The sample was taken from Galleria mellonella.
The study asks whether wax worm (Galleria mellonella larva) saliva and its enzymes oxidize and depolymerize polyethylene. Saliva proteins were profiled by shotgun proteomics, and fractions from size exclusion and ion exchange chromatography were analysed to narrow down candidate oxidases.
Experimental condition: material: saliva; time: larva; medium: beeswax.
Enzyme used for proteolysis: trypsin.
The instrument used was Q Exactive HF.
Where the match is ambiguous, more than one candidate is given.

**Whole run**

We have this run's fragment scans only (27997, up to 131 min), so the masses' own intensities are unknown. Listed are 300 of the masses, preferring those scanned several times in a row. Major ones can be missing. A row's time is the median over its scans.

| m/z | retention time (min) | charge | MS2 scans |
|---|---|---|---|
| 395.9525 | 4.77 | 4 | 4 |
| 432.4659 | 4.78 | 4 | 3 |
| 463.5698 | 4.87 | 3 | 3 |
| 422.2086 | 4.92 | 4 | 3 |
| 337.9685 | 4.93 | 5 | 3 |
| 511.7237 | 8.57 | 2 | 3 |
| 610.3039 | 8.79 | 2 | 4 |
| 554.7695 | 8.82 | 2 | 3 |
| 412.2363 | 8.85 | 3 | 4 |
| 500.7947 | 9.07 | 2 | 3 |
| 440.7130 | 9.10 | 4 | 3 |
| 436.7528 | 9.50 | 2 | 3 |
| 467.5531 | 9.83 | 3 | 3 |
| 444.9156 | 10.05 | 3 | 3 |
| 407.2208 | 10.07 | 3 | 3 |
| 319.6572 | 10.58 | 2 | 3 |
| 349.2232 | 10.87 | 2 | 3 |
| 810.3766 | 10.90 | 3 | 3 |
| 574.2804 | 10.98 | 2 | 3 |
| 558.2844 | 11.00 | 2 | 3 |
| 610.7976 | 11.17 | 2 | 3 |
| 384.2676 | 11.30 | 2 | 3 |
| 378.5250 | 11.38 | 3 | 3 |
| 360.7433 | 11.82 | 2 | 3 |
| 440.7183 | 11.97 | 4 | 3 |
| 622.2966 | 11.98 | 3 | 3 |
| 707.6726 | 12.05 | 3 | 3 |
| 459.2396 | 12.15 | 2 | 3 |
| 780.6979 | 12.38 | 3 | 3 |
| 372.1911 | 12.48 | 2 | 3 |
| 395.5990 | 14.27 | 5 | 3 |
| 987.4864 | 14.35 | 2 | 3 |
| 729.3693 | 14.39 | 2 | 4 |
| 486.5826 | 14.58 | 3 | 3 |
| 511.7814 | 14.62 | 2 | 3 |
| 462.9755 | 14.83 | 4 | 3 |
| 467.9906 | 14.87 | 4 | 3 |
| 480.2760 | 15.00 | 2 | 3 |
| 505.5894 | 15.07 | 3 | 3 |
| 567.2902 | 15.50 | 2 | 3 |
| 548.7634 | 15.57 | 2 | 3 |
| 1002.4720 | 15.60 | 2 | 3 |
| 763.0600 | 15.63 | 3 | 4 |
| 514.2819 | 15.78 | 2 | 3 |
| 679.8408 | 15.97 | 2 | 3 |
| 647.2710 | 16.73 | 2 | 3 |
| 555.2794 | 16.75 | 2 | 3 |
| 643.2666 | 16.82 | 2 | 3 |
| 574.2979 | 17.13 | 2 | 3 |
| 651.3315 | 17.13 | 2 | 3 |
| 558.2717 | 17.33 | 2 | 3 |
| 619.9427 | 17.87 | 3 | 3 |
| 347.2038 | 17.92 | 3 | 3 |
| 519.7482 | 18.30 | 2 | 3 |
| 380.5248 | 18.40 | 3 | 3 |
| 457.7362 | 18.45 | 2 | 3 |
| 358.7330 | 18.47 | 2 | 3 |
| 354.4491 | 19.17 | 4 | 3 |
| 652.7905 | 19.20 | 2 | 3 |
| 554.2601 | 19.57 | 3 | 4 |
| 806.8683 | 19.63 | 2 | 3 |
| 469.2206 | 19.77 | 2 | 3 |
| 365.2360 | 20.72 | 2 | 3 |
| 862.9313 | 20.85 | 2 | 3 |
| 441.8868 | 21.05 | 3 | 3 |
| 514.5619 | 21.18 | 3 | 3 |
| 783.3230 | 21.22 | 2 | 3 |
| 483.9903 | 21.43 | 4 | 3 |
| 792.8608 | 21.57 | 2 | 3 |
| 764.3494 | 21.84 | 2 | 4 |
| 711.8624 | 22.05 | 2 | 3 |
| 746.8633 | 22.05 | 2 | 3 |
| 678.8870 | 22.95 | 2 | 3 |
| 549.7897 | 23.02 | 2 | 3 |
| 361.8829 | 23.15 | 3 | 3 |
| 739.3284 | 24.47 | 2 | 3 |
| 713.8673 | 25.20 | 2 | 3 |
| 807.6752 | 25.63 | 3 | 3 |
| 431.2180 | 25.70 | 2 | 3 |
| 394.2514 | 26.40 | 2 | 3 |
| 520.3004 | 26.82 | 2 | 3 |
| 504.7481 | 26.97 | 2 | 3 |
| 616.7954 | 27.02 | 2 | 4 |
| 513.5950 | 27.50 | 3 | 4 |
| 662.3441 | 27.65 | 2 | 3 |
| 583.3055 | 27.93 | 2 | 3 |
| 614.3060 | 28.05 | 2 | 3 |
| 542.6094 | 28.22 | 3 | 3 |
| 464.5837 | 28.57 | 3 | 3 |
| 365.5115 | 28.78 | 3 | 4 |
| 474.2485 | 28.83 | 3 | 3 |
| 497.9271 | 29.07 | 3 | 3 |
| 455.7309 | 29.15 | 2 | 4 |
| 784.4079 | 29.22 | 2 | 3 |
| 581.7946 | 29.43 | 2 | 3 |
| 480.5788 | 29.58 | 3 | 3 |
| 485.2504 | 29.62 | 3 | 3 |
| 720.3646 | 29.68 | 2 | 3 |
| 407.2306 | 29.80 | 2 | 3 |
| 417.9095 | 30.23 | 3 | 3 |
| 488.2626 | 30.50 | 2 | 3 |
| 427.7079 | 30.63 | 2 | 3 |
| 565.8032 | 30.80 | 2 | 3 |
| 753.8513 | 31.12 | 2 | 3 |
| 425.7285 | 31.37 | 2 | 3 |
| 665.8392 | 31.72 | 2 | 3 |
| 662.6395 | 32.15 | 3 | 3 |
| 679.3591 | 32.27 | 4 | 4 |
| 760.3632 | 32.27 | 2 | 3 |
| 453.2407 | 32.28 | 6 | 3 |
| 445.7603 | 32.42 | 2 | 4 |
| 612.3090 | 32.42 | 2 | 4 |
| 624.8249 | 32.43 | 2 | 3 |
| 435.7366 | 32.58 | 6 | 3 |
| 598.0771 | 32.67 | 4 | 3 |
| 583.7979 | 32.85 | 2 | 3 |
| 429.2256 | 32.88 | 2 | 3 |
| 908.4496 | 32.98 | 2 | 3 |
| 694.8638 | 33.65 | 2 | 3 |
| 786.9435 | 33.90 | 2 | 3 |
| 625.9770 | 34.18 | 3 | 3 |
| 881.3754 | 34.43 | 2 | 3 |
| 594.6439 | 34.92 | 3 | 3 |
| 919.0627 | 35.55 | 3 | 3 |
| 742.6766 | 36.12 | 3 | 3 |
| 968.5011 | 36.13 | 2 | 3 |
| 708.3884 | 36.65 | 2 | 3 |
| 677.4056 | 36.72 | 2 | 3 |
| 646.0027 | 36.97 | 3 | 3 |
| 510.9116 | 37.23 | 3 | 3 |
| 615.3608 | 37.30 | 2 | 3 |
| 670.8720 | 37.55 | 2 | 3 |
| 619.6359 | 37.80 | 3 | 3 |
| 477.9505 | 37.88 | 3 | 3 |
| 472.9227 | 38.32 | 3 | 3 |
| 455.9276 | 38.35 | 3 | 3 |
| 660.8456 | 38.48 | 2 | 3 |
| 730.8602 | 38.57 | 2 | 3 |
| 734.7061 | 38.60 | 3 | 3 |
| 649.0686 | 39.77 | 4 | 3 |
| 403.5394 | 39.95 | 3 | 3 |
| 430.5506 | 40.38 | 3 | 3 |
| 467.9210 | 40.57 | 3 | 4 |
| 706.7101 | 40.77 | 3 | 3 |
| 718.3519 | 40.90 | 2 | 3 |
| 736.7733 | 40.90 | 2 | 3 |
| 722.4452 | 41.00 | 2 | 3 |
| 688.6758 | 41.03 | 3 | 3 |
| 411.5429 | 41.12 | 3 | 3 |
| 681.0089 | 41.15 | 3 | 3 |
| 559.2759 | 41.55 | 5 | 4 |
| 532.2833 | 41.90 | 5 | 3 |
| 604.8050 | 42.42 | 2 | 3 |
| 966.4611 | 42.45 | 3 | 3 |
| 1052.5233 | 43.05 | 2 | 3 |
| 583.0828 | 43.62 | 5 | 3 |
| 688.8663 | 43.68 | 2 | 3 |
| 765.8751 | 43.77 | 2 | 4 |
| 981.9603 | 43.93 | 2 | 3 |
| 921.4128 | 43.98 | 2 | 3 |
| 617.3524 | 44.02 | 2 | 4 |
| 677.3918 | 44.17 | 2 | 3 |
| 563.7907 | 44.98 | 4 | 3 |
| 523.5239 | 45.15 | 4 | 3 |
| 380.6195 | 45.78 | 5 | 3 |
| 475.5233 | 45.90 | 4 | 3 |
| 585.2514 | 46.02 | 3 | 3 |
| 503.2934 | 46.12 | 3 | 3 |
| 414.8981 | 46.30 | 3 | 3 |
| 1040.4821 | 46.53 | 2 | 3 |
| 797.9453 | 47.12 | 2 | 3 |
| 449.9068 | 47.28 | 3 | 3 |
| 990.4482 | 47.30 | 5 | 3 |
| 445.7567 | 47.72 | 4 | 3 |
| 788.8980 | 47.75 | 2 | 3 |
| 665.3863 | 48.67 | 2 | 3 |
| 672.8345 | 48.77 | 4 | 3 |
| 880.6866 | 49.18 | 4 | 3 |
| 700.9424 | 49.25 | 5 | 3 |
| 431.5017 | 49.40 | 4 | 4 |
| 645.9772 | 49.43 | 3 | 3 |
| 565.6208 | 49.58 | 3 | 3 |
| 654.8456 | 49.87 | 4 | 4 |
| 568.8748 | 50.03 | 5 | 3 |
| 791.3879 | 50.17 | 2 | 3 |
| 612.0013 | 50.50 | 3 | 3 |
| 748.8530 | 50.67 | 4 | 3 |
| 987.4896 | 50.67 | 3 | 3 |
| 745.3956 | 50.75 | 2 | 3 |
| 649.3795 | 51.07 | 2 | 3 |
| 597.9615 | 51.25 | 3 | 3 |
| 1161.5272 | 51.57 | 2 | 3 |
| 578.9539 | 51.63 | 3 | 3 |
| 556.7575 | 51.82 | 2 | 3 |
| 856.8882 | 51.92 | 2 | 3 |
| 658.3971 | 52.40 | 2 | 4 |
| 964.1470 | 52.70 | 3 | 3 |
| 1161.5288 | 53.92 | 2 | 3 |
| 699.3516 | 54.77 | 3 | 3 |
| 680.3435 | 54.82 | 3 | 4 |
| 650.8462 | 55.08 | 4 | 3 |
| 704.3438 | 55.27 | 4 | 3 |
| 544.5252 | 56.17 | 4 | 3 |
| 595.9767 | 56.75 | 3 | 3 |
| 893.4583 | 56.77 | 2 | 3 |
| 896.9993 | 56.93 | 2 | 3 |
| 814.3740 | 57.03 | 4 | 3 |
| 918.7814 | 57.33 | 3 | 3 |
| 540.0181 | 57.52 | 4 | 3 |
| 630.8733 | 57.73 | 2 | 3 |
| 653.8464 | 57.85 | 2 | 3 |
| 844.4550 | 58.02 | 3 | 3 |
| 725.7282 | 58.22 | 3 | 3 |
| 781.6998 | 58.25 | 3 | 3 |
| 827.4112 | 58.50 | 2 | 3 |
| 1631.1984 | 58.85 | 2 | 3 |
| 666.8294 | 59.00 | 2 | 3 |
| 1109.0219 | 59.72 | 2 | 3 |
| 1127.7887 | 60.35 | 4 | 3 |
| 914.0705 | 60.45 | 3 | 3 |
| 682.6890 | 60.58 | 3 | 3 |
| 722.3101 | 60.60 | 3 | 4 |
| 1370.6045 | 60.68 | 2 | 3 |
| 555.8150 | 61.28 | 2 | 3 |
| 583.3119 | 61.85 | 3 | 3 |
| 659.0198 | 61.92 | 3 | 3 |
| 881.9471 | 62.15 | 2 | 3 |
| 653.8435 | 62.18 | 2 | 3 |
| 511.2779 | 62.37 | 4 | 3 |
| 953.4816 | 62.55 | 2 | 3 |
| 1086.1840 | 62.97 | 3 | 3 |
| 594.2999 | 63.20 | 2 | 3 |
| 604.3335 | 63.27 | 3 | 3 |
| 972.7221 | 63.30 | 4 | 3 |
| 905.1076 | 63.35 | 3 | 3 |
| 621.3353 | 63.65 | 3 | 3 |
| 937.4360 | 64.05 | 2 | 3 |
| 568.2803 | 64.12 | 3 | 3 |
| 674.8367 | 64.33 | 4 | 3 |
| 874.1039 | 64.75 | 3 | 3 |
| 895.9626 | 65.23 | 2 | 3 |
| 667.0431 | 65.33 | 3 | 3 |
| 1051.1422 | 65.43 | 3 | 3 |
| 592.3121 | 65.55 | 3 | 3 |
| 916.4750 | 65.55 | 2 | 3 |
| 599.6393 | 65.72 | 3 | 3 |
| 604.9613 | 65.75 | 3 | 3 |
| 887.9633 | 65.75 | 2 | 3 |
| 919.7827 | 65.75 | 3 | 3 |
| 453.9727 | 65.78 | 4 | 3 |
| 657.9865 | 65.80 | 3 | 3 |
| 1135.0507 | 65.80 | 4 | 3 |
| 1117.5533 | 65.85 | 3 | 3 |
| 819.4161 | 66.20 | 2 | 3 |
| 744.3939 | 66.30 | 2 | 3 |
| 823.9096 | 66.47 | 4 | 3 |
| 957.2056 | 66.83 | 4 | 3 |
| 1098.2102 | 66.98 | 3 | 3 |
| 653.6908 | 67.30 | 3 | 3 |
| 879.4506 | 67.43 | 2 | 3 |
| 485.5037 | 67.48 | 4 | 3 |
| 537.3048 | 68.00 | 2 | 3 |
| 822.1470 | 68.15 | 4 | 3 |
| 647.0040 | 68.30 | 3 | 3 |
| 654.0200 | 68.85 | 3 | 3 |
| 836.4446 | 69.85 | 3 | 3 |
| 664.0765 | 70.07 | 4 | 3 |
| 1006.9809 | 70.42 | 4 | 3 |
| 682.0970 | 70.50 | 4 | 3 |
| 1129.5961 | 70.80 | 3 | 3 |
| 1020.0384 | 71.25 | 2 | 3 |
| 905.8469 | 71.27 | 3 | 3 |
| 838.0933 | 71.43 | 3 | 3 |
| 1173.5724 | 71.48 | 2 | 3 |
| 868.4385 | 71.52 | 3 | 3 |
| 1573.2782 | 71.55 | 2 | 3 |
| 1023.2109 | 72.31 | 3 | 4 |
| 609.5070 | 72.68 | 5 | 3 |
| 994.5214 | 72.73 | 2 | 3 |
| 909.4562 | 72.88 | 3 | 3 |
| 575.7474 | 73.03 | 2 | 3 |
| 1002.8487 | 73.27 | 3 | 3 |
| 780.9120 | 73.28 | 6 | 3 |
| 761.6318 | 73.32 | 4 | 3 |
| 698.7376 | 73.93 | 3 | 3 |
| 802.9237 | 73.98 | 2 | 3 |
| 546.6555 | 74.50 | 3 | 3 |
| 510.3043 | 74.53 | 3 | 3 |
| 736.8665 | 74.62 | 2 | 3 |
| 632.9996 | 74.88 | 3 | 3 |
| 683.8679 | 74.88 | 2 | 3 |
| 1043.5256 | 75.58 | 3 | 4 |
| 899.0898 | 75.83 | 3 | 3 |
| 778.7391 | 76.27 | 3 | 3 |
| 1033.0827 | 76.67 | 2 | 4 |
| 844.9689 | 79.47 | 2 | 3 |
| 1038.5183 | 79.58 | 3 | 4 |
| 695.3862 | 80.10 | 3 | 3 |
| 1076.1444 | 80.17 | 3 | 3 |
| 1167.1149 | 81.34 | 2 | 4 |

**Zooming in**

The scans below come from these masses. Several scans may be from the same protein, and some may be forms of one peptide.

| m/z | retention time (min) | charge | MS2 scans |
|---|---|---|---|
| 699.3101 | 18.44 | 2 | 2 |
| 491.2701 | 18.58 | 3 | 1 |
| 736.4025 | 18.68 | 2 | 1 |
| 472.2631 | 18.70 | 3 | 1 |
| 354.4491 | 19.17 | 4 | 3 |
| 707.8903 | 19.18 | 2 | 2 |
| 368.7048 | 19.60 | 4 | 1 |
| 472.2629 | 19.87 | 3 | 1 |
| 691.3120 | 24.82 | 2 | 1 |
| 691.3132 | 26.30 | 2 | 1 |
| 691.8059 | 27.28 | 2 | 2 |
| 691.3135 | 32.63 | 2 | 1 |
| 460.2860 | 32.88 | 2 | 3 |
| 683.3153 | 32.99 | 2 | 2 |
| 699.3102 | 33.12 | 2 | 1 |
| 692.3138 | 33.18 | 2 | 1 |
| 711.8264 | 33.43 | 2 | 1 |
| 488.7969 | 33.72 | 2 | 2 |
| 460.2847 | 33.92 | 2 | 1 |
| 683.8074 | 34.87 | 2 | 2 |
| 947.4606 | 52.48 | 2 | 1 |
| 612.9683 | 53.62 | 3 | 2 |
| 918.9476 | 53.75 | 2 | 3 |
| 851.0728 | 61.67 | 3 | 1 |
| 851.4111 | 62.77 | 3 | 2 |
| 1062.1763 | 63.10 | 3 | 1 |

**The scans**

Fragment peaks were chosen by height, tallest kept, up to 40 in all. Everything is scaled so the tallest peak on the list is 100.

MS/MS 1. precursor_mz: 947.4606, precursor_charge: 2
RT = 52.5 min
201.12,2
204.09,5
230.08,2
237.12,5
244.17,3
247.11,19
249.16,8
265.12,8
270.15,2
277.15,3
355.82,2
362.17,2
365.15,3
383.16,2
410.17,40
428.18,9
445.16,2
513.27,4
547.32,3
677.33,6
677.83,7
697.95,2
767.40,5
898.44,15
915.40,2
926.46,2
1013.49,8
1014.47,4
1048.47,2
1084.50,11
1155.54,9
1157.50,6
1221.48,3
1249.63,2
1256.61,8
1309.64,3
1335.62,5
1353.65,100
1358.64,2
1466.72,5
Peptide candidates:
1) YTYIPTAADM(cam)YSTALR (toss-up, 50%)
Protein: Basic juvenile hormone-suppressible protein 1 (LOC113509921, A0A6J1WF64), if the peptide is right
Marked peaks: 1353.65 y12 | 410.17 b3-18 | 247.11 b2-18 | 898.44 y7 | 1084.50 y9 | 1155.54 y10 | 428.18 b3 | 249.16 int. YI-28 | 265.12 b2 | 1013.49 y8 | 1256.61 y11 | 677.83 y12^2+ isotope | 677.33 y12^2+ | 237.12 a2 | 1335.62 y12-18 | 1466.72 y13 | 277.15 int. YI | 547.32 y5 | 270.15 int. PTA

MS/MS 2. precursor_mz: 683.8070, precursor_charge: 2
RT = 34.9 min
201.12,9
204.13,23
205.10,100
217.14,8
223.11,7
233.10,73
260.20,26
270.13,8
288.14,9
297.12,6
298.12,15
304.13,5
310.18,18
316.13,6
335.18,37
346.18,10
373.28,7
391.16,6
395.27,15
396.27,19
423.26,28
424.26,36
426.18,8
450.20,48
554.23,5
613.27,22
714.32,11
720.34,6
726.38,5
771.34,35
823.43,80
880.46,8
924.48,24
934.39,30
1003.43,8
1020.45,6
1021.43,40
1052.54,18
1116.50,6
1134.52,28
Peptide candidates:
1) TMLSYGTYN(deam)MGK (near certain, 99%)
Protein: Basic juvenile hormone-suppressible protein 1 (LOC113509921, A0A6J1WF64)
Marked peaks: 205.10 a2 | 233.10 b2 | 450.20 y4 | 1021.43 y9 | 335.18 y3 | 771.34 y7 | 934.39 y8 | 1134.52 y10 | 204.13 y2 | 714.32 y6 | 346.18 b3 | 201.12 int. LS | 1003.43 y9-18 | 1116.50 y10-18

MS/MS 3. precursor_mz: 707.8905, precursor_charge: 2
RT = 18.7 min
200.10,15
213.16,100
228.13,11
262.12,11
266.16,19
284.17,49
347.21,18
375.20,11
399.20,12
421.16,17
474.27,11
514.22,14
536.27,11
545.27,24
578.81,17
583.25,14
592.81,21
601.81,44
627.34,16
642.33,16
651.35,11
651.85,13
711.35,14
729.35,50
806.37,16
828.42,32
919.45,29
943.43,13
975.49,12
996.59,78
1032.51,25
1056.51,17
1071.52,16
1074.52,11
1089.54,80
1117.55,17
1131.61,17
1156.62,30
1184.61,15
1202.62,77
Peptide candidates:
1) IVLGGFVSKDDHK (near certain, 99%)
Protein: Basic juvenile hormone-suppressible protein 1 (LOC113509921, A0A6J1WF64)
Marked peaks: 213.16 b2 | 1089.54 y10 | 1202.62 y11 | 729.35 y6 | 284.17 y2 | 601.81 y11^2+ | 828.42 y7 | 1032.51 y9 | 545.27 y10^2+ | 592.81 y11-18^2+ | 266.16 y2-18 | 1131.61 b11 | 642.33 y5 | 1071.52 y10-18 | 1184.61 y11-18 | 711.35 y6-18 | 514.22 y4 | 651.85 y12^2+ isotope | 975.49 y8 | 399.20 y3 | 375.20 int. LGGF | 262.12 int. GGF | 228.13 int. LGG | 651.35 y12^2+ | 536.27 y10-18^2+

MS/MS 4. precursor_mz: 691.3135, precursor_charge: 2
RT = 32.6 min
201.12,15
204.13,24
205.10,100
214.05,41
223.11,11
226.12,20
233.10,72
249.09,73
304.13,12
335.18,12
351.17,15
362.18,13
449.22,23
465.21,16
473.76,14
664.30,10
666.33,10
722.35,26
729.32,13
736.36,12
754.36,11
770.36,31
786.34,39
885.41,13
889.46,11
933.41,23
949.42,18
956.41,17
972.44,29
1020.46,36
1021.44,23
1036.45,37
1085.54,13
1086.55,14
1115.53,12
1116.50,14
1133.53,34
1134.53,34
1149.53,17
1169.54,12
Peptide candidates:
1) TM(ox)LSYGTYNMGK (very likely, 90%)
2) TMLSYGTYNM(ox)GK (long shot, 10%)
The fragments leave the site open.
Protein: Basic juvenile hormone-suppressible protein 1 (LOC113509921, A0A6J1WF64)
Marked peaks, taking the likeliest candidate: 249.09 b2 | 1020.46 y9 | 1134.53 y10 isotope | 1133.53 y10 | 770.36 y7 | 204.13 y2 | 449.22 y4 | 933.41 b8 | 1116.50 y10-17 | 362.18 b3 | 335.18 y3 | 1115.53 y10-18

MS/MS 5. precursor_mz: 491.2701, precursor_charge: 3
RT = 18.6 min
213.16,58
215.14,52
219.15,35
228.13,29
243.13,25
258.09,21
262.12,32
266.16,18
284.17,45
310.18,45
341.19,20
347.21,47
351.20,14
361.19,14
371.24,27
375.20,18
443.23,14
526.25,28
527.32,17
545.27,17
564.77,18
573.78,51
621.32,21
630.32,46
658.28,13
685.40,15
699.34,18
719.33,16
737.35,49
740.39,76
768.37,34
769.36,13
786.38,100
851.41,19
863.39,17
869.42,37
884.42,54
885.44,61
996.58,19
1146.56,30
Peptide candidates:
1) IVLGGFVSK(cam)DDHK (toss-up, 40%)
2) IVLGGFVSKD(cam)DHK (long shot, 15%)
3) IVLGGFVSKDD(cam)HK (long shot, 15%)
The fragments leave the site open.
Protein: Basic juvenile hormone-suppressible protein 1 (LOC113509921, A0A6J1WF64), if the peptide is right
Marked peaks, taking the likeliest candidate: 786.38 y6 | 885.44 y7 | 213.16 b2 | 573.78 y10^2+ | 630.32 y11^2+ | 284.17 y2 | 768.37 y6-18 | 262.12 int. GGF | 1146.56 y10 | 228.13 int. LGG | 621.32 y11-18^2+ | 699.34 y5 | 266.16 y2-18 | 375.20 int. LGGF | 564.77 y10-18^2+ | 545.27 y9^2+ | 443.23 y7^2+ | 361.19 int. GGFV

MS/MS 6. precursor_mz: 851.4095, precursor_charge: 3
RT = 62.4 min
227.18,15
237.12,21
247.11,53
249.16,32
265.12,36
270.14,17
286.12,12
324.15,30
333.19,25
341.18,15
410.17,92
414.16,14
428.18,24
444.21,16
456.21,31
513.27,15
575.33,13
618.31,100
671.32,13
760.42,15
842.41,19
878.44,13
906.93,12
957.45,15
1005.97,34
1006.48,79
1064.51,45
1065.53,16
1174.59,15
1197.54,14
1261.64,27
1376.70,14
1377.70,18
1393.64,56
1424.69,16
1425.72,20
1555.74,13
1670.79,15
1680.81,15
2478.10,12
Peptide candidates:
1) YTYIPTAADMYSTALRDPGMWK as its M+1 isotope (near certain, 99%)
Protein: Basic juvenile hormone-suppressible protein 1 (LOC113509921, A0A6J1WF64)
Marked peaks: 618.31 y5 | 410.17 b3-18 | 247.11 b2-18 | 265.12 b2 | 1005.97 y18^2+ | 456.21 int. PTAAD | 1261.64 y11 | 333.19 y2 | 428.18 b3 | 237.12 a2 | 270.14 int. PTA | 1424.69 y12 | 957.45 y17^2+ | 341.18 int. PTAA | 1555.74 y13 | 286.12 int. PGM | 906.93 y16^2+

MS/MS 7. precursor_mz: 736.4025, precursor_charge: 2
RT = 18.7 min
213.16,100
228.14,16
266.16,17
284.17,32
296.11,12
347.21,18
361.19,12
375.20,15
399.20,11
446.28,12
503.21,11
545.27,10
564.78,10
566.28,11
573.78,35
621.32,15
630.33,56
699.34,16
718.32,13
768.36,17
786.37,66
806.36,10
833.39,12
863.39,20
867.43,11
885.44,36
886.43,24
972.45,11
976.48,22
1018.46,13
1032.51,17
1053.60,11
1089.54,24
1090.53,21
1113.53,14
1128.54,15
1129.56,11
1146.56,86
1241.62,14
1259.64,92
Against scan 3, this peptide measures about 57.02 Da heavier. The peaks in common include scan 3's b2, y2 and y3. Shifted by that mass: scan 3's y5 to 699.34, y6 to 786.37, y7 to 885.44, y8 to 1032.51, y9 to 1089.54.
Peptide candidates:
1) IVLGGFVSK(cam)DDHK (toss-up, 50%)
2) IVLGGFVSKD(cam)DHK (long shot, 20%)
The fragments leave the site open.
Protein: Basic juvenile hormone-suppressible protein 1 (LOC113509921, A0A6J1WF64), if the peptide is right
Marked peaks, taking the likeliest candidate: 213.16 b2 | 1259.64 y11 | 1146.56 y10 | 786.37 y6 | 630.33 y11^2+ | 885.44 y7 | 573.78 y10^2+ | 284.17 y2 | 1089.54 y9 | 1032.51 y8 | 768.36 y6-18 | 266.16 y2-18 | 228.14 int. LGG | 699.34 y5 | 375.20 int. LGGF | 621.32 y11-18^2+ | 1128.54 y10-18 | 1241.62 y11-18 | 361.19 int. GGFV | 399.20 y3 | 867.43 y7-18 | 503.21 int. SK(cam)DD | 545.27 y9^2+ | 564.78 y10-18^2+

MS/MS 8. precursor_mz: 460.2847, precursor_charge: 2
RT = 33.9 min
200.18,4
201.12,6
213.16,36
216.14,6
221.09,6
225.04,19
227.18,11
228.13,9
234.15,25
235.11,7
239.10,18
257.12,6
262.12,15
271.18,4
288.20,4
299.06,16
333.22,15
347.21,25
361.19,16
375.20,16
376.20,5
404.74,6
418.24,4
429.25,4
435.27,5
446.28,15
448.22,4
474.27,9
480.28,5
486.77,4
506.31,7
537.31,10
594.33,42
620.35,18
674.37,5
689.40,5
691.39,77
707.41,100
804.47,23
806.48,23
Relative to scan 3, this peptide measures about 495.21 Da lighter. The peaks in common include that scan's b2. Moved by the same mass: scan 3's y6 to 234.15 (y2 here), y8 to 480.28 (y4 here), y9 to 537.31 (y5 here), y10 to 594.33 (y6 here), y11 to 707.41 (y7 here).
Peptide candidates:
1) IVLGGFVSK (near certain, 99%)
Protein: Basic juvenile hormone-suppressible protein 1 (LOC113509921, A0A6J1WF64)
Marked peaks: 707.41 y7 | 594.33 y6 | 213.16 b2 | 234.15 y2 | 806.48 y8 | 361.19 int. GGFV | 375.20 int. LGGF | 262.12 int. GGF | 537.31 y5 | 228.13 int. LGG | 216.14 y2-18 | 689.40 y7-18 | 480.28 y4

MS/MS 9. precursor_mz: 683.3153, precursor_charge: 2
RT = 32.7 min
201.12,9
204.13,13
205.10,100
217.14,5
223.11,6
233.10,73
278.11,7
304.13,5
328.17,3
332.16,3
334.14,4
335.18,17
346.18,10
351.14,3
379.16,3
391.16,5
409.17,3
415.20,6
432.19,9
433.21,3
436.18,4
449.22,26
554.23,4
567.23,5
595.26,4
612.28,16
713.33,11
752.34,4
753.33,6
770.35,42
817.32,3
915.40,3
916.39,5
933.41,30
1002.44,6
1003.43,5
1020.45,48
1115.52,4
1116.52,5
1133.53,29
Relative to scan 2, the neutral mass is about 0.98 Da lighter. The peaks in common include scan 2's b2, b3, y2 and y3. Shifted by that mass: scan 2's y4 to 449.22, y6 to 713.33, y7 to 770.35, y8 to 933.41, y9 to 1020.45.
Peptide candidates:
1) TMLSYGTYNMGK (near certain, 99%)
Protein: Basic juvenile hormone-suppressible protein 1 (LOC113509921, A0A6J1WF64)
Marked peaks: 205.10 a2 | 233.10 b2 | 1020.45 y9 | 770.35 y7 | 933.41 y8 | 1133.53 y10 | 449.22 y4 | 335.18 y3 | 612.28 y5 | 204.13 y2 | 713.33 y6 | 346.18 b3 | 201.12 int. LS | 432.19 y4-17 | 278.11 int. YN | 1002.44 y9-18 | 415.20 b4-18 | 1003.43 y9-17 | 1116.52 y10-18 isotope | 916.39 y8-17 | 436.18 int. GTYN | 1115.52 y10-18 | 752.34 y7-18 | 595.26 y5-17 | 433.21 b4 | 332.16 int. MLS | 379.16 int. TYN | 328.17 b3-18 | 915.40 y8-18 | 409.17 int. SYGT

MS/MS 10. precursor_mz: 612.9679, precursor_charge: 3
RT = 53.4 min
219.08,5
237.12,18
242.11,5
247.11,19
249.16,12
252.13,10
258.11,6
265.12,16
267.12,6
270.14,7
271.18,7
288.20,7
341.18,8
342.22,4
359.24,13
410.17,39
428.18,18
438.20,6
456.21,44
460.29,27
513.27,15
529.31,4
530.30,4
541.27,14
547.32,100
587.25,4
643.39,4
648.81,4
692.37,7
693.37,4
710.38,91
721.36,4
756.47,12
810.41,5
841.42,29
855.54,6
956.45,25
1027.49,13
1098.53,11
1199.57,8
Peptide candidates:
1) YTYIPTAADMYSTALR (near certain, 99%)
Protein: Basic juvenile hormone-suppressible protein 1 (LOC113509921, A0A6J1WF64)
Marked peaks: 547.32 y5 | 710.38 y6 | 456.21 int. PTAAD | 410.17 b3-18 | 841.42 y7 | 460.29 y4 | 956.45 y8 | 247.11 b2-18 | 428.18 b3 | 237.12 a2 | 265.12 b2 | 513.27 a4 | 541.27 b4 | 359.24 y3 | 1027.49 y9 | 1098.53 y10 | 252.13 int. PTA-18 | 341.18 int. PTAA | 1199.57 y11 | 271.18 y2-17 | 270.14 int. PTA | 288.20 y2 | 692.37 y6-18 | 258.11 int. AAD | 810.41 b7 | 721.36 b6-18 | 529.31 y5-18 | 530.30 y5-17 | 648.81 y12^2+ | 587.25 int. PTAADM

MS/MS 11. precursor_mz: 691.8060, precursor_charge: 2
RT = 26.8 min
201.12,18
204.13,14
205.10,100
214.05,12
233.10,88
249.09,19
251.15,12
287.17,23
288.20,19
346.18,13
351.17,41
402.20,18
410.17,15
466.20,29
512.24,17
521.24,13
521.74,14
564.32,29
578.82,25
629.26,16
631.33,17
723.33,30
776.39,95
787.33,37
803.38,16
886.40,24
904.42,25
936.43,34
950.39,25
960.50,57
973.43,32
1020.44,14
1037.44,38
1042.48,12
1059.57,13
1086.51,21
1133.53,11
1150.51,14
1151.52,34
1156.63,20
Compared with scan 2, this peptide measures about 16.00 Da heavier. Shared peaks include scan 2's b2, b3 and y2. Moved by the same mass: scan 2's y3 to 351.17, y4 to 466.20, y7 to 787.33, y8 to 950.39, y9 to 1037.44.
Peptide candidates:
1) TMLSYGTYN(deam)M(ox)GK (near certain, 99%)
Protein: Basic juvenile hormone-suppressible protein 1 (LOC113509921, A0A6J1WF64)
Marked peaks: 205.10 a2 | 233.10 b2 | 351.17 y3 | 1037.44 y9 | 787.33 y7 | 973.43 y9-64 | 723.33 y7-64 | 466.20 y4 | 950.39 y8 | 886.40 y8-64 | 287.17 y3-64 | 1086.51 y10-64 | 402.20 y4-64 | 629.26 y5 | 204.13 y2 | 1150.51 y10 | 346.18 b3

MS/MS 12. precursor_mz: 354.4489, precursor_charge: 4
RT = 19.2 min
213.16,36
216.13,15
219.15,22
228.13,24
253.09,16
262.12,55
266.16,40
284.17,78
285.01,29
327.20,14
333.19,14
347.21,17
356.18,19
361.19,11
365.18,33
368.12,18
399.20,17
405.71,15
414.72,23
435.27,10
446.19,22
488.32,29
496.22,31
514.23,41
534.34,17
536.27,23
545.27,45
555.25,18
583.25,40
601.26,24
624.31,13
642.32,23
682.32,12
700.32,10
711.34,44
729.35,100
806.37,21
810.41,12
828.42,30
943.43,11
The same neutral mass as scan 3, at another charge and at about the same time. Shared peaks include scan 3's b2, y2, y3, y4, y5, y6, y7 and y10^2+.
Peptide candidates:
1) IVLGGFVSKDDHK (near certain, 99%)
Protein: Basic juvenile hormone-suppressible protein 1 (LOC113509921, A0A6J1WF64)
Marked peaks: 729.35 y6 | 284.17 y2 | 262.12 int. GGF | 545.27 y10^2+ | 711.34 y6-18 | 514.23 y4 | 266.16 y2-18 | 213.16 b2 | 365.18 y6^2+ | 496.22 y4-18 | 828.42 y7 | 228.13 int. LGG | 414.72 y7^2+ | 536.27 y10-18^2+ | 642.32 y5 | 446.19 int. SKDD | 356.18 y6-18^2+ | 368.12 int. DDH | 399.20 y3 | 253.09 int. DH | 216.13 int. SK | 405.71 y7-18^2+ | 327.20 int. VLGG | 624.31 y5-18 | 810.41 y7-18 | 361.19 int. GGFV

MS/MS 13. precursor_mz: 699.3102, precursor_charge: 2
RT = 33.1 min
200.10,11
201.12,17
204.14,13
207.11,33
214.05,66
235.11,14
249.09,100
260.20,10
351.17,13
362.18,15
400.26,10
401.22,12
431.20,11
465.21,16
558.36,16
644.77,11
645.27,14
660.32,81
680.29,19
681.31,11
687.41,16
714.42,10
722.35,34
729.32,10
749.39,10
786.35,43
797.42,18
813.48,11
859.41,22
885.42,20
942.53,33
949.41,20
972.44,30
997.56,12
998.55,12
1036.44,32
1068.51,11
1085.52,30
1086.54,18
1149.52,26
Against scan 4, the neutral mass is about 15.99 Da heavier. Recurring here: that scan's b2, b3 and y2. Moved by the same mass: scan 4's y3 to 351.17, y4 to 465.21, y7 to 786.35, y9 to 1036.44, y10 to 1149.52.
Peptide candidates:
1) TM(ox)LSYGTYNM(ox)GK (near certain, 99%)
Protein: Basic juvenile hormone-suppressible protein 1 (LOC113509921, A0A6J1WF64)
Marked peaks: 249.09 b2 | 786.35 y7 | 722.35 y7-64 | 1036.44 y9 | 972.44 y9-64 | 1149.52 y10 | 949.41 y8 | 465.21 y4 | 362.18 b3 | 351.17 y3 | 204.14 y2 | 431.20 b4-18 | 729.32 y6

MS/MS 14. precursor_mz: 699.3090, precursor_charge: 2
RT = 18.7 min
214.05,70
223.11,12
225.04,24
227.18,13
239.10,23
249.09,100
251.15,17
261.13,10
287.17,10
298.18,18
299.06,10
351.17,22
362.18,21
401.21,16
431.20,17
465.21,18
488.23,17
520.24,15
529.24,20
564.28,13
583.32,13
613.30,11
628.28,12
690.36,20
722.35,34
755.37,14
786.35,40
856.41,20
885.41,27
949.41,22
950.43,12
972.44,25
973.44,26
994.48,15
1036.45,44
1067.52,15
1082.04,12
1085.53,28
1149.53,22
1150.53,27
Same precursor as scan 13, but 14 min earlier. Recurring here: scan 13's b2, b3, y3, y4, y7, y8, y9 and y10.
Peptide candidates:
1) TM(ox)LSYGTYNM(ox)GK (near certain, 99%)
Protein: Basic juvenile hormone-suppressible protein 1 (LOC113509921, A0A6J1WF64)
Marked peaks: 249.09 b2 | 1036.45 y9 | 786.35 y7 | 722.35 y7-64 | 1085.53 y10-64 | 1150.53 y10 isotope | 973.44 y9-64 isotope | 972.44 y9-64 | 1149.53 y10 | 949.41 y8 | 351.17 y3 | 362.18 b3 | 465.21 y4 | 298.18 b3-64 | 431.20 b4-18 | 401.21 y4-64 | 564.28 y5-64 | 628.28 y5 | 287.17 y3-64

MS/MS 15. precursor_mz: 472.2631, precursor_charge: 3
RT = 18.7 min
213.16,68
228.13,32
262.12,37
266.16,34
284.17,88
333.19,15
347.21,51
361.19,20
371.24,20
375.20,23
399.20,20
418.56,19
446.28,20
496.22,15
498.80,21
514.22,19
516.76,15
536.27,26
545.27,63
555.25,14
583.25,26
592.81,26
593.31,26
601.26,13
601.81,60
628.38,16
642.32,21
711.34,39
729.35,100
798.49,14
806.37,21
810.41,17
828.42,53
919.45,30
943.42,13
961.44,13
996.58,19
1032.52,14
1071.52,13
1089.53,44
The same neutral mass as scan 12, at another charge and at about the same time. The peaks in common include that scan's b2, y2, y3, y4, y5, y6, y7 and y10^2+.
Peptide candidates:
1) IVLGGFVSKDDHK (near certain, 99%)
Protein: Basic juvenile hormone-suppressible protein 1 (LOC113509921, A0A6J1WF64)
Marked peaks: 729.35 y6 | 284.17 y2 | 213.16 b2 | 545.27 y10^2+ | 601.81 y11^2+ | 828.42 y7 | 1089.53 y10 | 711.34 y6-18 | 262.12 int. GGF | 266.16 y2-18 | 228.13 int. LGG | 592.81 y11-18^2+ | 593.31 y11-18^2+ isotope | 536.27 y10-18^2+ | 375.20 int. LGGF | 642.32 y5 | 399.20 y3 | 361.19 int. GGFV | 514.22 y4 | 810.41 y7-18 | 516.76 y9^2+ | 496.22 y4-18 | 1032.52 y9 | 1071.52 y10-18

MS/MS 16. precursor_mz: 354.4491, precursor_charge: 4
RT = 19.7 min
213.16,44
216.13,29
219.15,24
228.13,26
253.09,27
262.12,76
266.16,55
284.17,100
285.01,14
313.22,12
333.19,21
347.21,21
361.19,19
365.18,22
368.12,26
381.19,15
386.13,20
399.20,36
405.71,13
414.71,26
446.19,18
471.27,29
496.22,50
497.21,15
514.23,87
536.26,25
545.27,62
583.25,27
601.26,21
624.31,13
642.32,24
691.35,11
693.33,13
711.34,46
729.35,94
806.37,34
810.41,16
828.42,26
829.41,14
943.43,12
Same neutral mass as scan 15, at another charge. The peaks in common include scan 15's b2, y2, y3, y4, y5, y6, y7 and y10^2+.
Peptide candidates:
1) IVLGGFVSKDDHK (near certain, 99%)
Protein: Basic juvenile hormone-suppressible protein 1 (LOC113509921, A0A6J1WF64)
Marked peaks: 284.17 y2 | 729.35 y6 | 514.23 y4 | 262.12 int. GGF | 545.27 y10^2+ | 266.16 y2-18 | 496.22 y4-18 | 711.34 y6-18 | 213.16 b2 | 399.20 y3 | 216.13 int. SK | 253.09 int. DH | 828.42 y7 | 368.12 int. DDH | 228.13 int. LGG | 414.71 y7^2+ | 536.26 y10-18^2+ | 642.32 y5 | 365.18 y6^2+ | 361.19 int. GGFV | 446.19 int. SKDD | 810.41 y7-18 | 381.19 y3-18 | 624.31 y5-18 | 405.71 y7-18^2+

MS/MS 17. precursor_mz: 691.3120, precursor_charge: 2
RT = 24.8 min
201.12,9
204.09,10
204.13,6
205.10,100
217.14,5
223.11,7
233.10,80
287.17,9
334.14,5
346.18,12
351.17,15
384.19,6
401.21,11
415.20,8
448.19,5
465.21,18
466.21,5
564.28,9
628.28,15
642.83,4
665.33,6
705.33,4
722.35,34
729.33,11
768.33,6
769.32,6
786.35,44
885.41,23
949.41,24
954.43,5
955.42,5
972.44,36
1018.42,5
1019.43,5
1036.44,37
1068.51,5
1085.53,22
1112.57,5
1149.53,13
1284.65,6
Against scan 14, the neutral mass is about 15.99 Da lighter. Recurring here: that scan's y3, y4, y5, y7, y8, y9 and y10. Moved by the same mass: that scan's b2 to 233.10, b3 to 346.18.
Peptide candidates:
1) TMLSYGTYNM(ox)GK (near certain, 99%)
Protein: Basic juvenile hormone-suppressible protein 1 (LOC113509921, A0A6J1WF64)
Marked peaks: 205.10 a2 | 233.10 b2 | 786.35 y7 | 1036.44 y9 | 972.44 y9-64 | 722.35 y7-64 | 949.41 y8 | 885.41 y8-64 | 1085.53 y10-64 | 465.21 y4 | 628.28 y5 | 351.17 y3 | 1149.53 y10 | 346.18 b3 | 401.21 y4-64 | 729.33 y6 | 287.17 y3-64 | 564.28 y5-64 | 201.12 int. LS | 415.20 b4-18 | 769.32 y7-17 | 665.33 y6-64 | 768.33 y7-18 | 204.13 y2 | 334.14 y3-17 | 1019.43 y9-18 isotope | 1018.42 y9-18 | 448.19 y4-17

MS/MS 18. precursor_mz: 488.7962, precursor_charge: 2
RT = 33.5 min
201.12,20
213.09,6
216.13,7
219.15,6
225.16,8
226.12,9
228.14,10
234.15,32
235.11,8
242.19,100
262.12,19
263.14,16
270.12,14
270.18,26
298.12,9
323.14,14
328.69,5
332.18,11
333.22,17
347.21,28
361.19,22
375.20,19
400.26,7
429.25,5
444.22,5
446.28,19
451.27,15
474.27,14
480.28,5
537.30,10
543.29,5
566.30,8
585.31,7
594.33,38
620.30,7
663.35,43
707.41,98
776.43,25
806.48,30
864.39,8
Relative to scan 8, the neutral mass is about 57.02 Da heavier. The peaks in common include scan 8's y2, y4, y5, y6, y7 and y8. Moved by the same mass: that scan's b2 to 270.18.
Peptide candidates:
1) (cam)-IVLGGFVSK (very likely, 85%)
Protein: Basic juvenile hormone-suppressible protein 1 (LOC113509921, A0A6J1WF64)
Marked peaks: 242.19 a2 | 707.41 y7 | 594.33 y6 | 234.15 y2 | 806.48 y8 | 270.18 b2 | 361.19 int. GGFV | 375.20 int. LGGF | 262.12 int. GGF | 537.30 y5 | 228.14 int. LGG | 216.13 y2-18 | 480.28 y4

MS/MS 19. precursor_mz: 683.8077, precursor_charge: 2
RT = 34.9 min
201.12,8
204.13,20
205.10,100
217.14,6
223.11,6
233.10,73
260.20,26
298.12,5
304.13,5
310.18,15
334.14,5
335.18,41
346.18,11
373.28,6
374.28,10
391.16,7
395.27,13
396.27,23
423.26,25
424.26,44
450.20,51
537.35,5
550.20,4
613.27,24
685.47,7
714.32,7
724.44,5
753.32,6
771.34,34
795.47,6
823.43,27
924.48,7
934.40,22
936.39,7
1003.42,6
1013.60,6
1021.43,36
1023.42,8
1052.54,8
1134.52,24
Same precursor as scan 2 and at about the same time. Shared peaks include scan 2's b3, y2, y3, y4, y7, y8, y9 and y10.
Peptide candidates:
1) TMLSYGTYN(deam)MGK (near certain, 99%)
Protein: Basic juvenile hormone-suppressible protein 1 (LOC113509921, A0A6J1WF64)
Marked peaks: 205.10 a2 | 233.10 b2 | 450.20 y4 | 335.18 y3 | 1021.43 y9 | 771.34 y7 | 1134.52 y10 | 613.27 y5 | 934.40 y8 | 204.13 y2 | 346.18 b3 | 201.12 int. LS | 1003.42 y9-18 | 753.32 y7-18

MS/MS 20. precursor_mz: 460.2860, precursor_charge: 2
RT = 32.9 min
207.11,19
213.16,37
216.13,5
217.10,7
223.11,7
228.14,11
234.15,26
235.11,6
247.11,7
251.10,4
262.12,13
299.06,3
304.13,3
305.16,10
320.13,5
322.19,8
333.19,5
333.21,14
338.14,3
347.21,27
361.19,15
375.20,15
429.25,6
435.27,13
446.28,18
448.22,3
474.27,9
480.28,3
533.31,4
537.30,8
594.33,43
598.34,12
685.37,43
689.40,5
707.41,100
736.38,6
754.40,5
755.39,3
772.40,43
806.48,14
Same precursor as scan 8. Shared peaks include scan 8's b2, y2, y4, y5, y6, y7 and y8.
Peptide candidates:
1) IVLGGFVSK (near certain, 99%)
Protein: Basic juvenile hormone-suppressible protein 1 (LOC113509921, A0A6J1WF64)
Marked peaks: 707.41 y7 | 594.33 y6 | 213.16 b2 | 234.15 y2 | 375.20 int. LGGF | 361.19 int. GGFV | 333.21 y3 | 806.48 y8 | 262.12 int. GGF | 228.14 int. LGG | 537.30 y5 | 216.13 y2-18 | 689.40 y7-18 | 480.28 y4

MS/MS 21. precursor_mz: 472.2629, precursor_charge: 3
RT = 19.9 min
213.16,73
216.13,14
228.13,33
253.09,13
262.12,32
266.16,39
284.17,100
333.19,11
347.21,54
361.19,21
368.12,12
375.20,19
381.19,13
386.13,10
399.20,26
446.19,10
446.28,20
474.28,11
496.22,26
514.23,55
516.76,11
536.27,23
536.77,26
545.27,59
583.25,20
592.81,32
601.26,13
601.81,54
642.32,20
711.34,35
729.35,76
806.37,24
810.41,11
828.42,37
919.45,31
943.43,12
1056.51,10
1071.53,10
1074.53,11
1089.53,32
The same neutral mass as scan 12, in a different charge state. Recurring here: that scan's b2, y2, y3, y4, y5, y6, y7 and y10^2+.
Peptide candidates:
1) IVLGGFVSKDDHK (near certain, 99%)
Protein: Basic juvenile hormone-suppressible protein 1 (LOC113509921, A0A6J1WF64)
Marked peaks: 284.17 y2 | 729.35 y6 | 213.16 b2 | 545.27 y10^2+ | 514.23 y4 | 601.81 y11^2+ | 266.16 y2-18 | 828.42 y7 | 711.34 y6-18 | 228.13 int. LGG | 262.12 int. GGF | 592.81 y11-18^2+ | 1089.53 y10 | 399.20 y3 | 496.22 y4-18 | 536.77 y10-18^2+ isotope | 536.27 y10-18^2+ | 361.19 int. GGFV | 642.32 y5 | 375.20 int. LGGF | 216.13 int. SK | 253.09 int. DH | 381.19 y3-18 | 368.12 int. DDH | 810.41 y7-18 | 516.76 y9^2+ | 1071.53 y10-18 | 446.19 int. SKDD

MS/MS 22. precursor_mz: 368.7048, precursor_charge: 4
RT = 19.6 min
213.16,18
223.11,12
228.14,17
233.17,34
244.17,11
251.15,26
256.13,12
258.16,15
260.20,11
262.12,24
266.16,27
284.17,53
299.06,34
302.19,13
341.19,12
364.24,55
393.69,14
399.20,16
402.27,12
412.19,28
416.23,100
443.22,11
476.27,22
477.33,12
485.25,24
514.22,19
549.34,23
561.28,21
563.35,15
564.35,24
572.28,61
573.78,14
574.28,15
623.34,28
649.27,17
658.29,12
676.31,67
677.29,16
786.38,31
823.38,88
Against scan 15, the neutral mass is about 57.02 Da heavier. Recurring here: that scan's b2, y2, y3 and y4. Shifted by that mass, divided by the ion's charge: that scan's y6 to 786.38, y10^2+ to 573.78.
Peptide candidates:
1) IVLGGFVSK(cam)DDHK (likely, 70%)
Protein: Basic juvenile hormone-suppressible protein 1 (LOC113509921, A0A6J1WF64), if the peptide is right
Marked peaks: 284.17 y2 | 786.38 y6 | 266.16 y2-18 | 514.22 y4 | 213.16 b2 | 399.20 y3 | 574.28 y10^2+ isotope | 573.78 y10^2+ | 393.69 y6^2+ | 443.22 y7^2+

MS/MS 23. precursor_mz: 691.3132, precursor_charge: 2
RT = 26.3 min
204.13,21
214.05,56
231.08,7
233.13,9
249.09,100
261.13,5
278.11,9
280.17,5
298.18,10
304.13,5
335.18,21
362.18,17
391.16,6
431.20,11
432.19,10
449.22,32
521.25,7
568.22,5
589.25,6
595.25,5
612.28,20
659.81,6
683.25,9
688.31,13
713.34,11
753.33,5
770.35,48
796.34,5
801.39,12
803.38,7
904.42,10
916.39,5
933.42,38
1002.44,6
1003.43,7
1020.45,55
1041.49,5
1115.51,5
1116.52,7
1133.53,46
The same precursor as scan 4, but 6 min earlier. Recurring here: scan 4's b2, b3, y2, y3, y4, y9 and y10.
Peptide candidates:
1) TM(ox)LSYGTYNMGK (near certain, 99%)
Protein: Basic juvenile hormone-suppressible protein 1 (LOC113509921, A0A6J1WF64)
Marked peaks: 249.09 b2 | 1020.45 y9 | 1133.53 y10 | 449.22 y4 | 335.18 y3 | 204.13 y2 | 612.28 y5 | 362.18 b3 | 431.20 b4-18 | 713.34 y6 | 432.19 y4-17 | 298.18 b3-64 | 278.11 int. YN | 233.13 int. M(ox)L-28 | 231.08 b2-18 | 1002.44 y9-18 | 261.13 int. M(ox)L | 595.25 y5-17 | 1115.51 y10-18 | 753.33 y7-17 | 916.39 y8-17

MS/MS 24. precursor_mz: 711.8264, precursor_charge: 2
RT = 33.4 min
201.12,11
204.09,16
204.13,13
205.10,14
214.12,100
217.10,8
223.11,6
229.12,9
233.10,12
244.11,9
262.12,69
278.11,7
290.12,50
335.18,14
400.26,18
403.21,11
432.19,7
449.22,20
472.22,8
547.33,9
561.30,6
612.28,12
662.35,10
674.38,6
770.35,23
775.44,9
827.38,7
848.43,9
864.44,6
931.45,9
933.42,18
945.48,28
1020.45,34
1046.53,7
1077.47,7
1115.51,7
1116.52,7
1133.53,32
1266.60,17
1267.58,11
Peptide candidates:
1) TM(cam)LSYGTYNMGK (toss-up, 45%)
2) (cam)-TMLSYGTYNMGK (long shot, 30%)
The fragments leave the site open.
Protein: Basic juvenile hormone-suppressible protein 1 (LOC113509921, A0A6J1WF64), if the peptide is right
Marked peaks, taking the likeliest candidate: 262.12 a2 | 290.12 b2 | 1020.45 y9 | 1133.53 y10 | 770.35 y7 | 449.22 y4 | 933.42 y8 | 335.18 y3 | 204.13 y2 | 612.28 y5 | 201.12 int. LS | 403.21 b3 | 472.22 b4-18 | 278.11 int. YN | 432.19 y4-17

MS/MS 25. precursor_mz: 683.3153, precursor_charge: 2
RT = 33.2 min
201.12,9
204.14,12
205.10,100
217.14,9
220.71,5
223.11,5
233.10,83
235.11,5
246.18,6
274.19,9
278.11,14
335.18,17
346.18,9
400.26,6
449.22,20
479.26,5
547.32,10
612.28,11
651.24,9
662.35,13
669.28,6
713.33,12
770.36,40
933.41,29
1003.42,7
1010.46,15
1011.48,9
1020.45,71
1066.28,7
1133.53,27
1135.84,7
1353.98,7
The same precursor as scan 9. Shared peaks include that scan's y3, y4, y5, y6, y7, y8, y9 and y10.
Peptide candidates:
1) TMLSYGTYNMGK (near certain, 99%)
Protein: Basic juvenile hormone-suppressible protein 1 (LOC113509921, A0A6J1WF64)
Marked peaks: 205.10 a2 | 233.10 b2 | 1020.45 y9 | 770.36 y7 | 933.41 y8 | 1133.53 y10 | 449.22 y4 | 335.18 y3 | 278.11 int. YN | 713.33 y6 | 204.14 y2 | 612.28 y5 | 201.12 int. LS | 346.18 b3 | 1003.42 y9-17

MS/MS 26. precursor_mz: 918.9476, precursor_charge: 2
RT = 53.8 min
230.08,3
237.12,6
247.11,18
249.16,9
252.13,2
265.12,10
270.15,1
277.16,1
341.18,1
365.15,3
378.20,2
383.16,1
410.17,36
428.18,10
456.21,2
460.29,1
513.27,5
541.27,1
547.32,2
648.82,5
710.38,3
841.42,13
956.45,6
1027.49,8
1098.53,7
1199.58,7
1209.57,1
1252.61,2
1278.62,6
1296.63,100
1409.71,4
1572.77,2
Same neutral mass as scan 10, at another charge and at about the same time. Shared peaks include scan 10's y5, y6, y7, y8, y9, y10, y11 and y12^2+.
Peptide candidates:
1) YTYIPTAADMYSTALR (near certain, 99%)
Protein: Basic juvenile hormone-suppressible protein 1 (LOC113509921, A0A6J1WF64)
Marked peaks: 1296.63 y12 | 410.17 b3-18 | 247.11 b2-18 | 841.42 y7 | 265.12 b2 | 428.18 b3 | 249.16 int. YI-28 | 1027.49 y9 | 1098.53 y10 | 1199.58 y11 | 956.45 y8 | 1278.62 y12-18 | 237.12 a2 | 648.82 y12^2+ | 513.27 a4 | 1409.71 y13 | 710.38 y6 | 547.32 y5 | 1572.77 y14 | 456.21 int. PTAAD | 252.13 int. PTA-18 | 378.20 int. TYI | 277.16 int. YI | 270.15 int. PTA | 541.27 b4 | 341.18 int. PTAA | 460.29 y4

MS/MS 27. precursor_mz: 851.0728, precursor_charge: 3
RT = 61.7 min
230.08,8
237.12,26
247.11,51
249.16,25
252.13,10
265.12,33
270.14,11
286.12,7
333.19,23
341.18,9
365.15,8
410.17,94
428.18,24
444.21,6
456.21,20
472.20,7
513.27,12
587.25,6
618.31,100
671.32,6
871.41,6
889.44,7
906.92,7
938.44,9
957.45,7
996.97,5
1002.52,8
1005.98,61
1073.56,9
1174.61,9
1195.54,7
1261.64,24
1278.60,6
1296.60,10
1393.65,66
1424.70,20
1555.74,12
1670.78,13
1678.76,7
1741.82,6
Compared with scan 10, the neutral mass is about 714.31 Da heavier. The peaks in common include that scan's b2 and b3. Moved by the same mass: that scan's y2 to 1002.52 (y8 here), y3 to 1073.56 (y9 here), y4 to 1174.61 (y10 here), y5 to 1261.64 (y11 here), y6 to 1424.70 (y12 here).
Peptide candidates:
1) YTYIPTAADMYSTALRDPGMWK (near certain, 99%)
Protein: Basic juvenile hormone-suppressible protein 1 (LOC113509921, A0A6J1WF64)
Marked peaks: 618.31 y5 | 410.17 b3-18 | 1005.98 y18^2+ | 247.11 b2-18 | 265.12 b2 | 237.12 a2 | 428.18 b3 | 1261.64 y11 | 333.19 y2 | 456.21 int. PTAAD | 1424.70 y12 | 1670.78 y14 | 1555.74 y13 | 270.14 int. PTA | 252.13 int. PTA-18 | 1174.61 y10 | 1073.56 y9 | 341.18 int. PTAA | 1002.52 y8 | 889.44 y7 | 957.45 y17^2+ | 286.12 int. PGM | 472.20 int. PGMW | 906.92 y16^2+ | 1741.82 y15 | 871.41 y15^2+ | 587.25 int. PTAADM | 996.97 y18-18^2+

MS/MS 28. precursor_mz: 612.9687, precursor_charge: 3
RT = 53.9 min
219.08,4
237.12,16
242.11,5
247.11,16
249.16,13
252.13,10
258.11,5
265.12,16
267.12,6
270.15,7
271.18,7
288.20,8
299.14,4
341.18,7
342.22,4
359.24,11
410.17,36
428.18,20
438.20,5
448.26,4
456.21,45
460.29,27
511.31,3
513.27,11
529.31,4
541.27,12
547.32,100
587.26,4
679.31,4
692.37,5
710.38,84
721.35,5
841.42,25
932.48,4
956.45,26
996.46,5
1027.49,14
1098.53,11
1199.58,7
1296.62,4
Same precursor as scan 10. Shared peaks include scan 10's y4, y5, y6, y7, y8, y9, y10 and y11.
Peptide candidates:
1) YTYIPTAADMYSTALR (near certain, 99%)
Protein: Basic juvenile hormone-suppressible protein 1 (LOC113509921, A0A6J1WF64)
Marked peaks: 547.32 y5 | 710.38 y6 | 456.21 int. PTAAD | 410.17 b3-18 | 460.29 y4 | 956.45 y8 | 841.42 y7 | 428.18 b3 | 247.11 b2-18 | 265.12 b2 | 237.12 a2 | 1027.49 y9 | 541.27 b4 | 513.27 a4 | 1098.53 y10 | 359.24 y3 | 252.13 int. PTA-18 | 288.20 y2 | 270.15 int. PTA | 271.18 y2-17 | 341.18 int. PTAA | 1199.58 y11 | 692.37 y6-18 | 258.11 int. AAD | 996.46 b9 | 721.35 b6-18 | 529.31 y5-18 | 1296.62 y12 | 342.22 y3-17

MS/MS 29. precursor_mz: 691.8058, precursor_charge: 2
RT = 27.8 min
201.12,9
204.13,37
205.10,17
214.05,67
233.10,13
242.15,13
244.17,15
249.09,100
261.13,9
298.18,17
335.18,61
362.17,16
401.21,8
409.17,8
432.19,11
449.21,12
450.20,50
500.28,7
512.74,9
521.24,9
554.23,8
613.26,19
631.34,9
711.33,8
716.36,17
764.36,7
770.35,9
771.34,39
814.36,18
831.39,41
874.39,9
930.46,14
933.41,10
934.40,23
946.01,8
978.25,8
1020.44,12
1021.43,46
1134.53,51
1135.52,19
Against scan 4, this peptide measures about 0.98 Da heavier. Recurring here: scan 4's b2, b3, b8, y2 and y3. Shifted by that mass: scan 4's y4 to 450.20, y7 to 771.34, y9 to 1021.43, y10 to 1134.53.
Peptide candidates:
1) TM(ox)LSYGTYN(deam)MGK (near certain, 99%)
Protein: Basic juvenile hormone-suppressible protein 1 (LOC113509921, A0A6J1WF64)
Marked peaks: 249.09 b2 | 335.18 y3 | 1134.53 y10 | 450.20 y4 | 1021.43 y9 | 771.34 y7 | 204.13 y2 | 934.40 y8 | 613.26 y5 | 298.18 b3-64 | 362.17 b3 | 449.21 b4 | 432.19 y4-18 | 933.41 b8 | 201.12 int. LS | 261.13 int. M(ox)L | 409.17 int. SYGT

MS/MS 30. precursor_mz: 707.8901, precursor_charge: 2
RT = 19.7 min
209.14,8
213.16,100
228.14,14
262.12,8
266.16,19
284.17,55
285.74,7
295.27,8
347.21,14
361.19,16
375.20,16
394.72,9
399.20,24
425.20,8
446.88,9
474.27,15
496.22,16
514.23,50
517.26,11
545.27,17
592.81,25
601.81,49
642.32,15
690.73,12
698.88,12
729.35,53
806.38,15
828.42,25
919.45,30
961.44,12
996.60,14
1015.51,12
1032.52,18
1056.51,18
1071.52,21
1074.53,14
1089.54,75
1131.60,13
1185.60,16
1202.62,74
Same precursor as scan 3. The peaks in common include that scan's y5, y6, y7, y9, y10, y10^2+, y11 and y11^2+.
Peptide candidates:
1) IVLGGFVSKDDHK (near certain, 99%)
Protein: Basic juvenile hormone-suppressible protein 1 (LOC113509921, A0A6J1WF64)
Marked peaks: 213.16 b2 | 1089.54 y10 | 1202.62 y11 | 284.17 y2 | 729.35 y6 | 514.23 y4 | 601.81 y11^2+ | 828.42 y7 | 592.81 y11-18^2+ | 399.20 y3 | 1071.52 y10-18 | 266.16 y2-18 | 1032.52 y9 | 545.27 y10^2+ | 496.22 y4-18 | 375.20 int. LGGF | 361.19 int. GGFV | 642.32 y5 | 228.14 int. LGG | 1131.60 b11 | 698.88 parent-18^2+ | 262.12 int. GGF

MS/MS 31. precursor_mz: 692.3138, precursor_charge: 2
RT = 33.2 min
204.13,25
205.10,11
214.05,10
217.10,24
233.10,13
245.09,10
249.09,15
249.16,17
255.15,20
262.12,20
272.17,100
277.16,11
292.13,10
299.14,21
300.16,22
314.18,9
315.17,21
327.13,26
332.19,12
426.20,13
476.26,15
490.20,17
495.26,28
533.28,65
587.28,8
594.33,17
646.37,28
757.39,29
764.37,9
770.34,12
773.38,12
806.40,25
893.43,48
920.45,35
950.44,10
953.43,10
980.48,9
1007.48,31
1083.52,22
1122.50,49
Peptide candidates: no reliable match

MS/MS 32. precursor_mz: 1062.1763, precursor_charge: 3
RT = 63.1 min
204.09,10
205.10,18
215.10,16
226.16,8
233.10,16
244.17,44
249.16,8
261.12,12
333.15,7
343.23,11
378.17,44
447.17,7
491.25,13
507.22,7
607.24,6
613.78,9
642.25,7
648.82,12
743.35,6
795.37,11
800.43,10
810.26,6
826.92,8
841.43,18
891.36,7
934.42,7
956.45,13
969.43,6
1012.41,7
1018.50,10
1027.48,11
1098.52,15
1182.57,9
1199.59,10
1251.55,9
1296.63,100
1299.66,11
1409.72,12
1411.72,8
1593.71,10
Peptide candidates:
1) TMLSYGTYNMGKYTYIPTAADMYSTALR as its M+1 isotope (very likely, 90%)
Protein: Basic juvenile hormone-suppressible protein 1 (LOC113509921, A0A6J1WF64)
Marked peaks: 1296.63 y12 | 841.43 y7 | 205.10 a2 | 233.10 b2 | 1098.52 y10 | 956.45 y8 | 648.82 y12^2+ | 1409.72 y13 | 1027.48 y9 | 1199.59 y11 | 1593.71 b14-18 | 1182.57 y11-17

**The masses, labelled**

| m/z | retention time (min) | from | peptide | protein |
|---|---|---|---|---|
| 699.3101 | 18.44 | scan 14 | TM(ox)LSYGTYNM(ox)GK | Basic juvenile hormone-suppressible protein 1 (A0A6J1WF64) |
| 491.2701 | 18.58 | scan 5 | IVLGGFVSK(cam)DDHK (only a guess) | Basic juvenile hormone-suppressible protein 1 (A0A6J1WF64), if the peptide is right |
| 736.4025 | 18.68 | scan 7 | IVLGGFVSK(cam)DDHK (uncertain) | Basic juvenile hormone-suppressible protein 1 (A0A6J1WF64), if the peptide is right |
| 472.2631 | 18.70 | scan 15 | IVLGGFVSKDDHK | Basic juvenile hormone-suppressible protein 1 (A0A6J1WF64) |
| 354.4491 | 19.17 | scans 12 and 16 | IVLGGFVSKDDHK | Basic juvenile hormone-suppressible protein 1 (A0A6J1WF64) |
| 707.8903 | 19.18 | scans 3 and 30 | IVLGGFVSKDDHK | Basic juvenile hormone-suppressible protein 1 (A0A6J1WF64) |
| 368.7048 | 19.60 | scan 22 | IVLGGFVSK(cam)DDHK (uncertain) | Basic juvenile hormone-suppressible protein 1 (A0A6J1WF64), if the peptide is right |
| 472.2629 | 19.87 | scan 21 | IVLGGFVSKDDHK | Basic juvenile hormone-suppressible protein 1 (A0A6J1WF64) |
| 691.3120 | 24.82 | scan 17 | TMLSYGTYNM(ox)GK | Basic juvenile hormone-suppressible protein 1 (A0A6J1WF64) |
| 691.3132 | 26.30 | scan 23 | TM(ox)LSYGTYNMGK | Basic juvenile hormone-suppressible protein 1 (A0A6J1WF64) |
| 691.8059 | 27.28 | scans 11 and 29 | TMLSYGTYN(deam)M(ox)GK | Basic juvenile hormone-suppressible protein 1 (A0A6J1WF64) |
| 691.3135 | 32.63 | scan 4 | TM(ox)LSYGTYNMGK (site uncertain) | Basic juvenile hormone-suppressible protein 1 (A0A6J1WF64) |
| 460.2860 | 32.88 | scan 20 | IVLGGFVSK | Basic juvenile hormone-suppressible protein 1 (A0A6J1WF64) |
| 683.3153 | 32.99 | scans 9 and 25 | TMLSYGTYNMGK | Basic juvenile hormone-suppressible protein 1 (A0A6J1WF64) |
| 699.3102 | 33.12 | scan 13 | TM(ox)LSYGTYNM(ox)GK | Basic juvenile hormone-suppressible protein 1 (A0A6J1WF64) |
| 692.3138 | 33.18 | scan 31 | unlabelled | - |
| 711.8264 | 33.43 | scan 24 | TM(cam)LSYGTYNMGK (only a guess) | Basic juvenile hormone-suppressible protein 1 (A0A6J1WF64), if the peptide is right |
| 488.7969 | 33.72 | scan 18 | (cam)-IVLGGFVSK | Basic juvenile hormone-suppressible protein 1 (A0A6J1WF64) |
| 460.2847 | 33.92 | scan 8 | IVLGGFVSK | Basic juvenile hormone-suppressible protein 1 (A0A6J1WF64) |
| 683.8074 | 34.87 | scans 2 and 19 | TMLSYGTYN(deam)MGK | Basic juvenile hormone-suppressible protein 1 (A0A6J1WF64) |
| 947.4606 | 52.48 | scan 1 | YTYIPTAADM(cam)YSTALR (uncertain) | Basic juvenile hormone-suppressible protein 1 (A0A6J1WF64), if the peptide is right |
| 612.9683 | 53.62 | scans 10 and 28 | YTYIPTAADMYSTALR | Basic juvenile hormone-suppressible protein 1 (A0A6J1WF64) |
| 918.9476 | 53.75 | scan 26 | YTYIPTAADMYSTALR | Basic juvenile hormone-suppressible protein 1 (A0A6J1WF64) |
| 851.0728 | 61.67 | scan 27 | YTYIPTAADMYSTALRDPGMWK | Basic juvenile hormone-suppressible protein 1 (A0A6J1WF64) |
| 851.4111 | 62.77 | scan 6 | YTYIPTAADMYSTALRDPGMWK as its M+1 isotope | Basic juvenile hormone-suppressible protein 1 (A0A6J1WF64) |
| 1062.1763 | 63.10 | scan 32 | TMLSYGTYNMGKYTYIPTAADMYSTALR as its M+1 isotope | Basic juvenile hormone-suppressible protein 1 (A0A6J1WF64) |

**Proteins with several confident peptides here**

- Scans 2, 3, 4, 6, 8, 9, 10, 11, 12, 13, 14, 15, 16, 17, 18, 19, 20, 21, 23, 25, 26, 27, 28, 29, 30 and 32: 6 peptides of Basic juvenile hormone-suppressible protein 1 (LOC113509921, A0A6J1WF64). These scans cover residues 379-391 and 403-436 of its 752 residues. Scans 1, 5, 7, 22 and 24 may belong here too.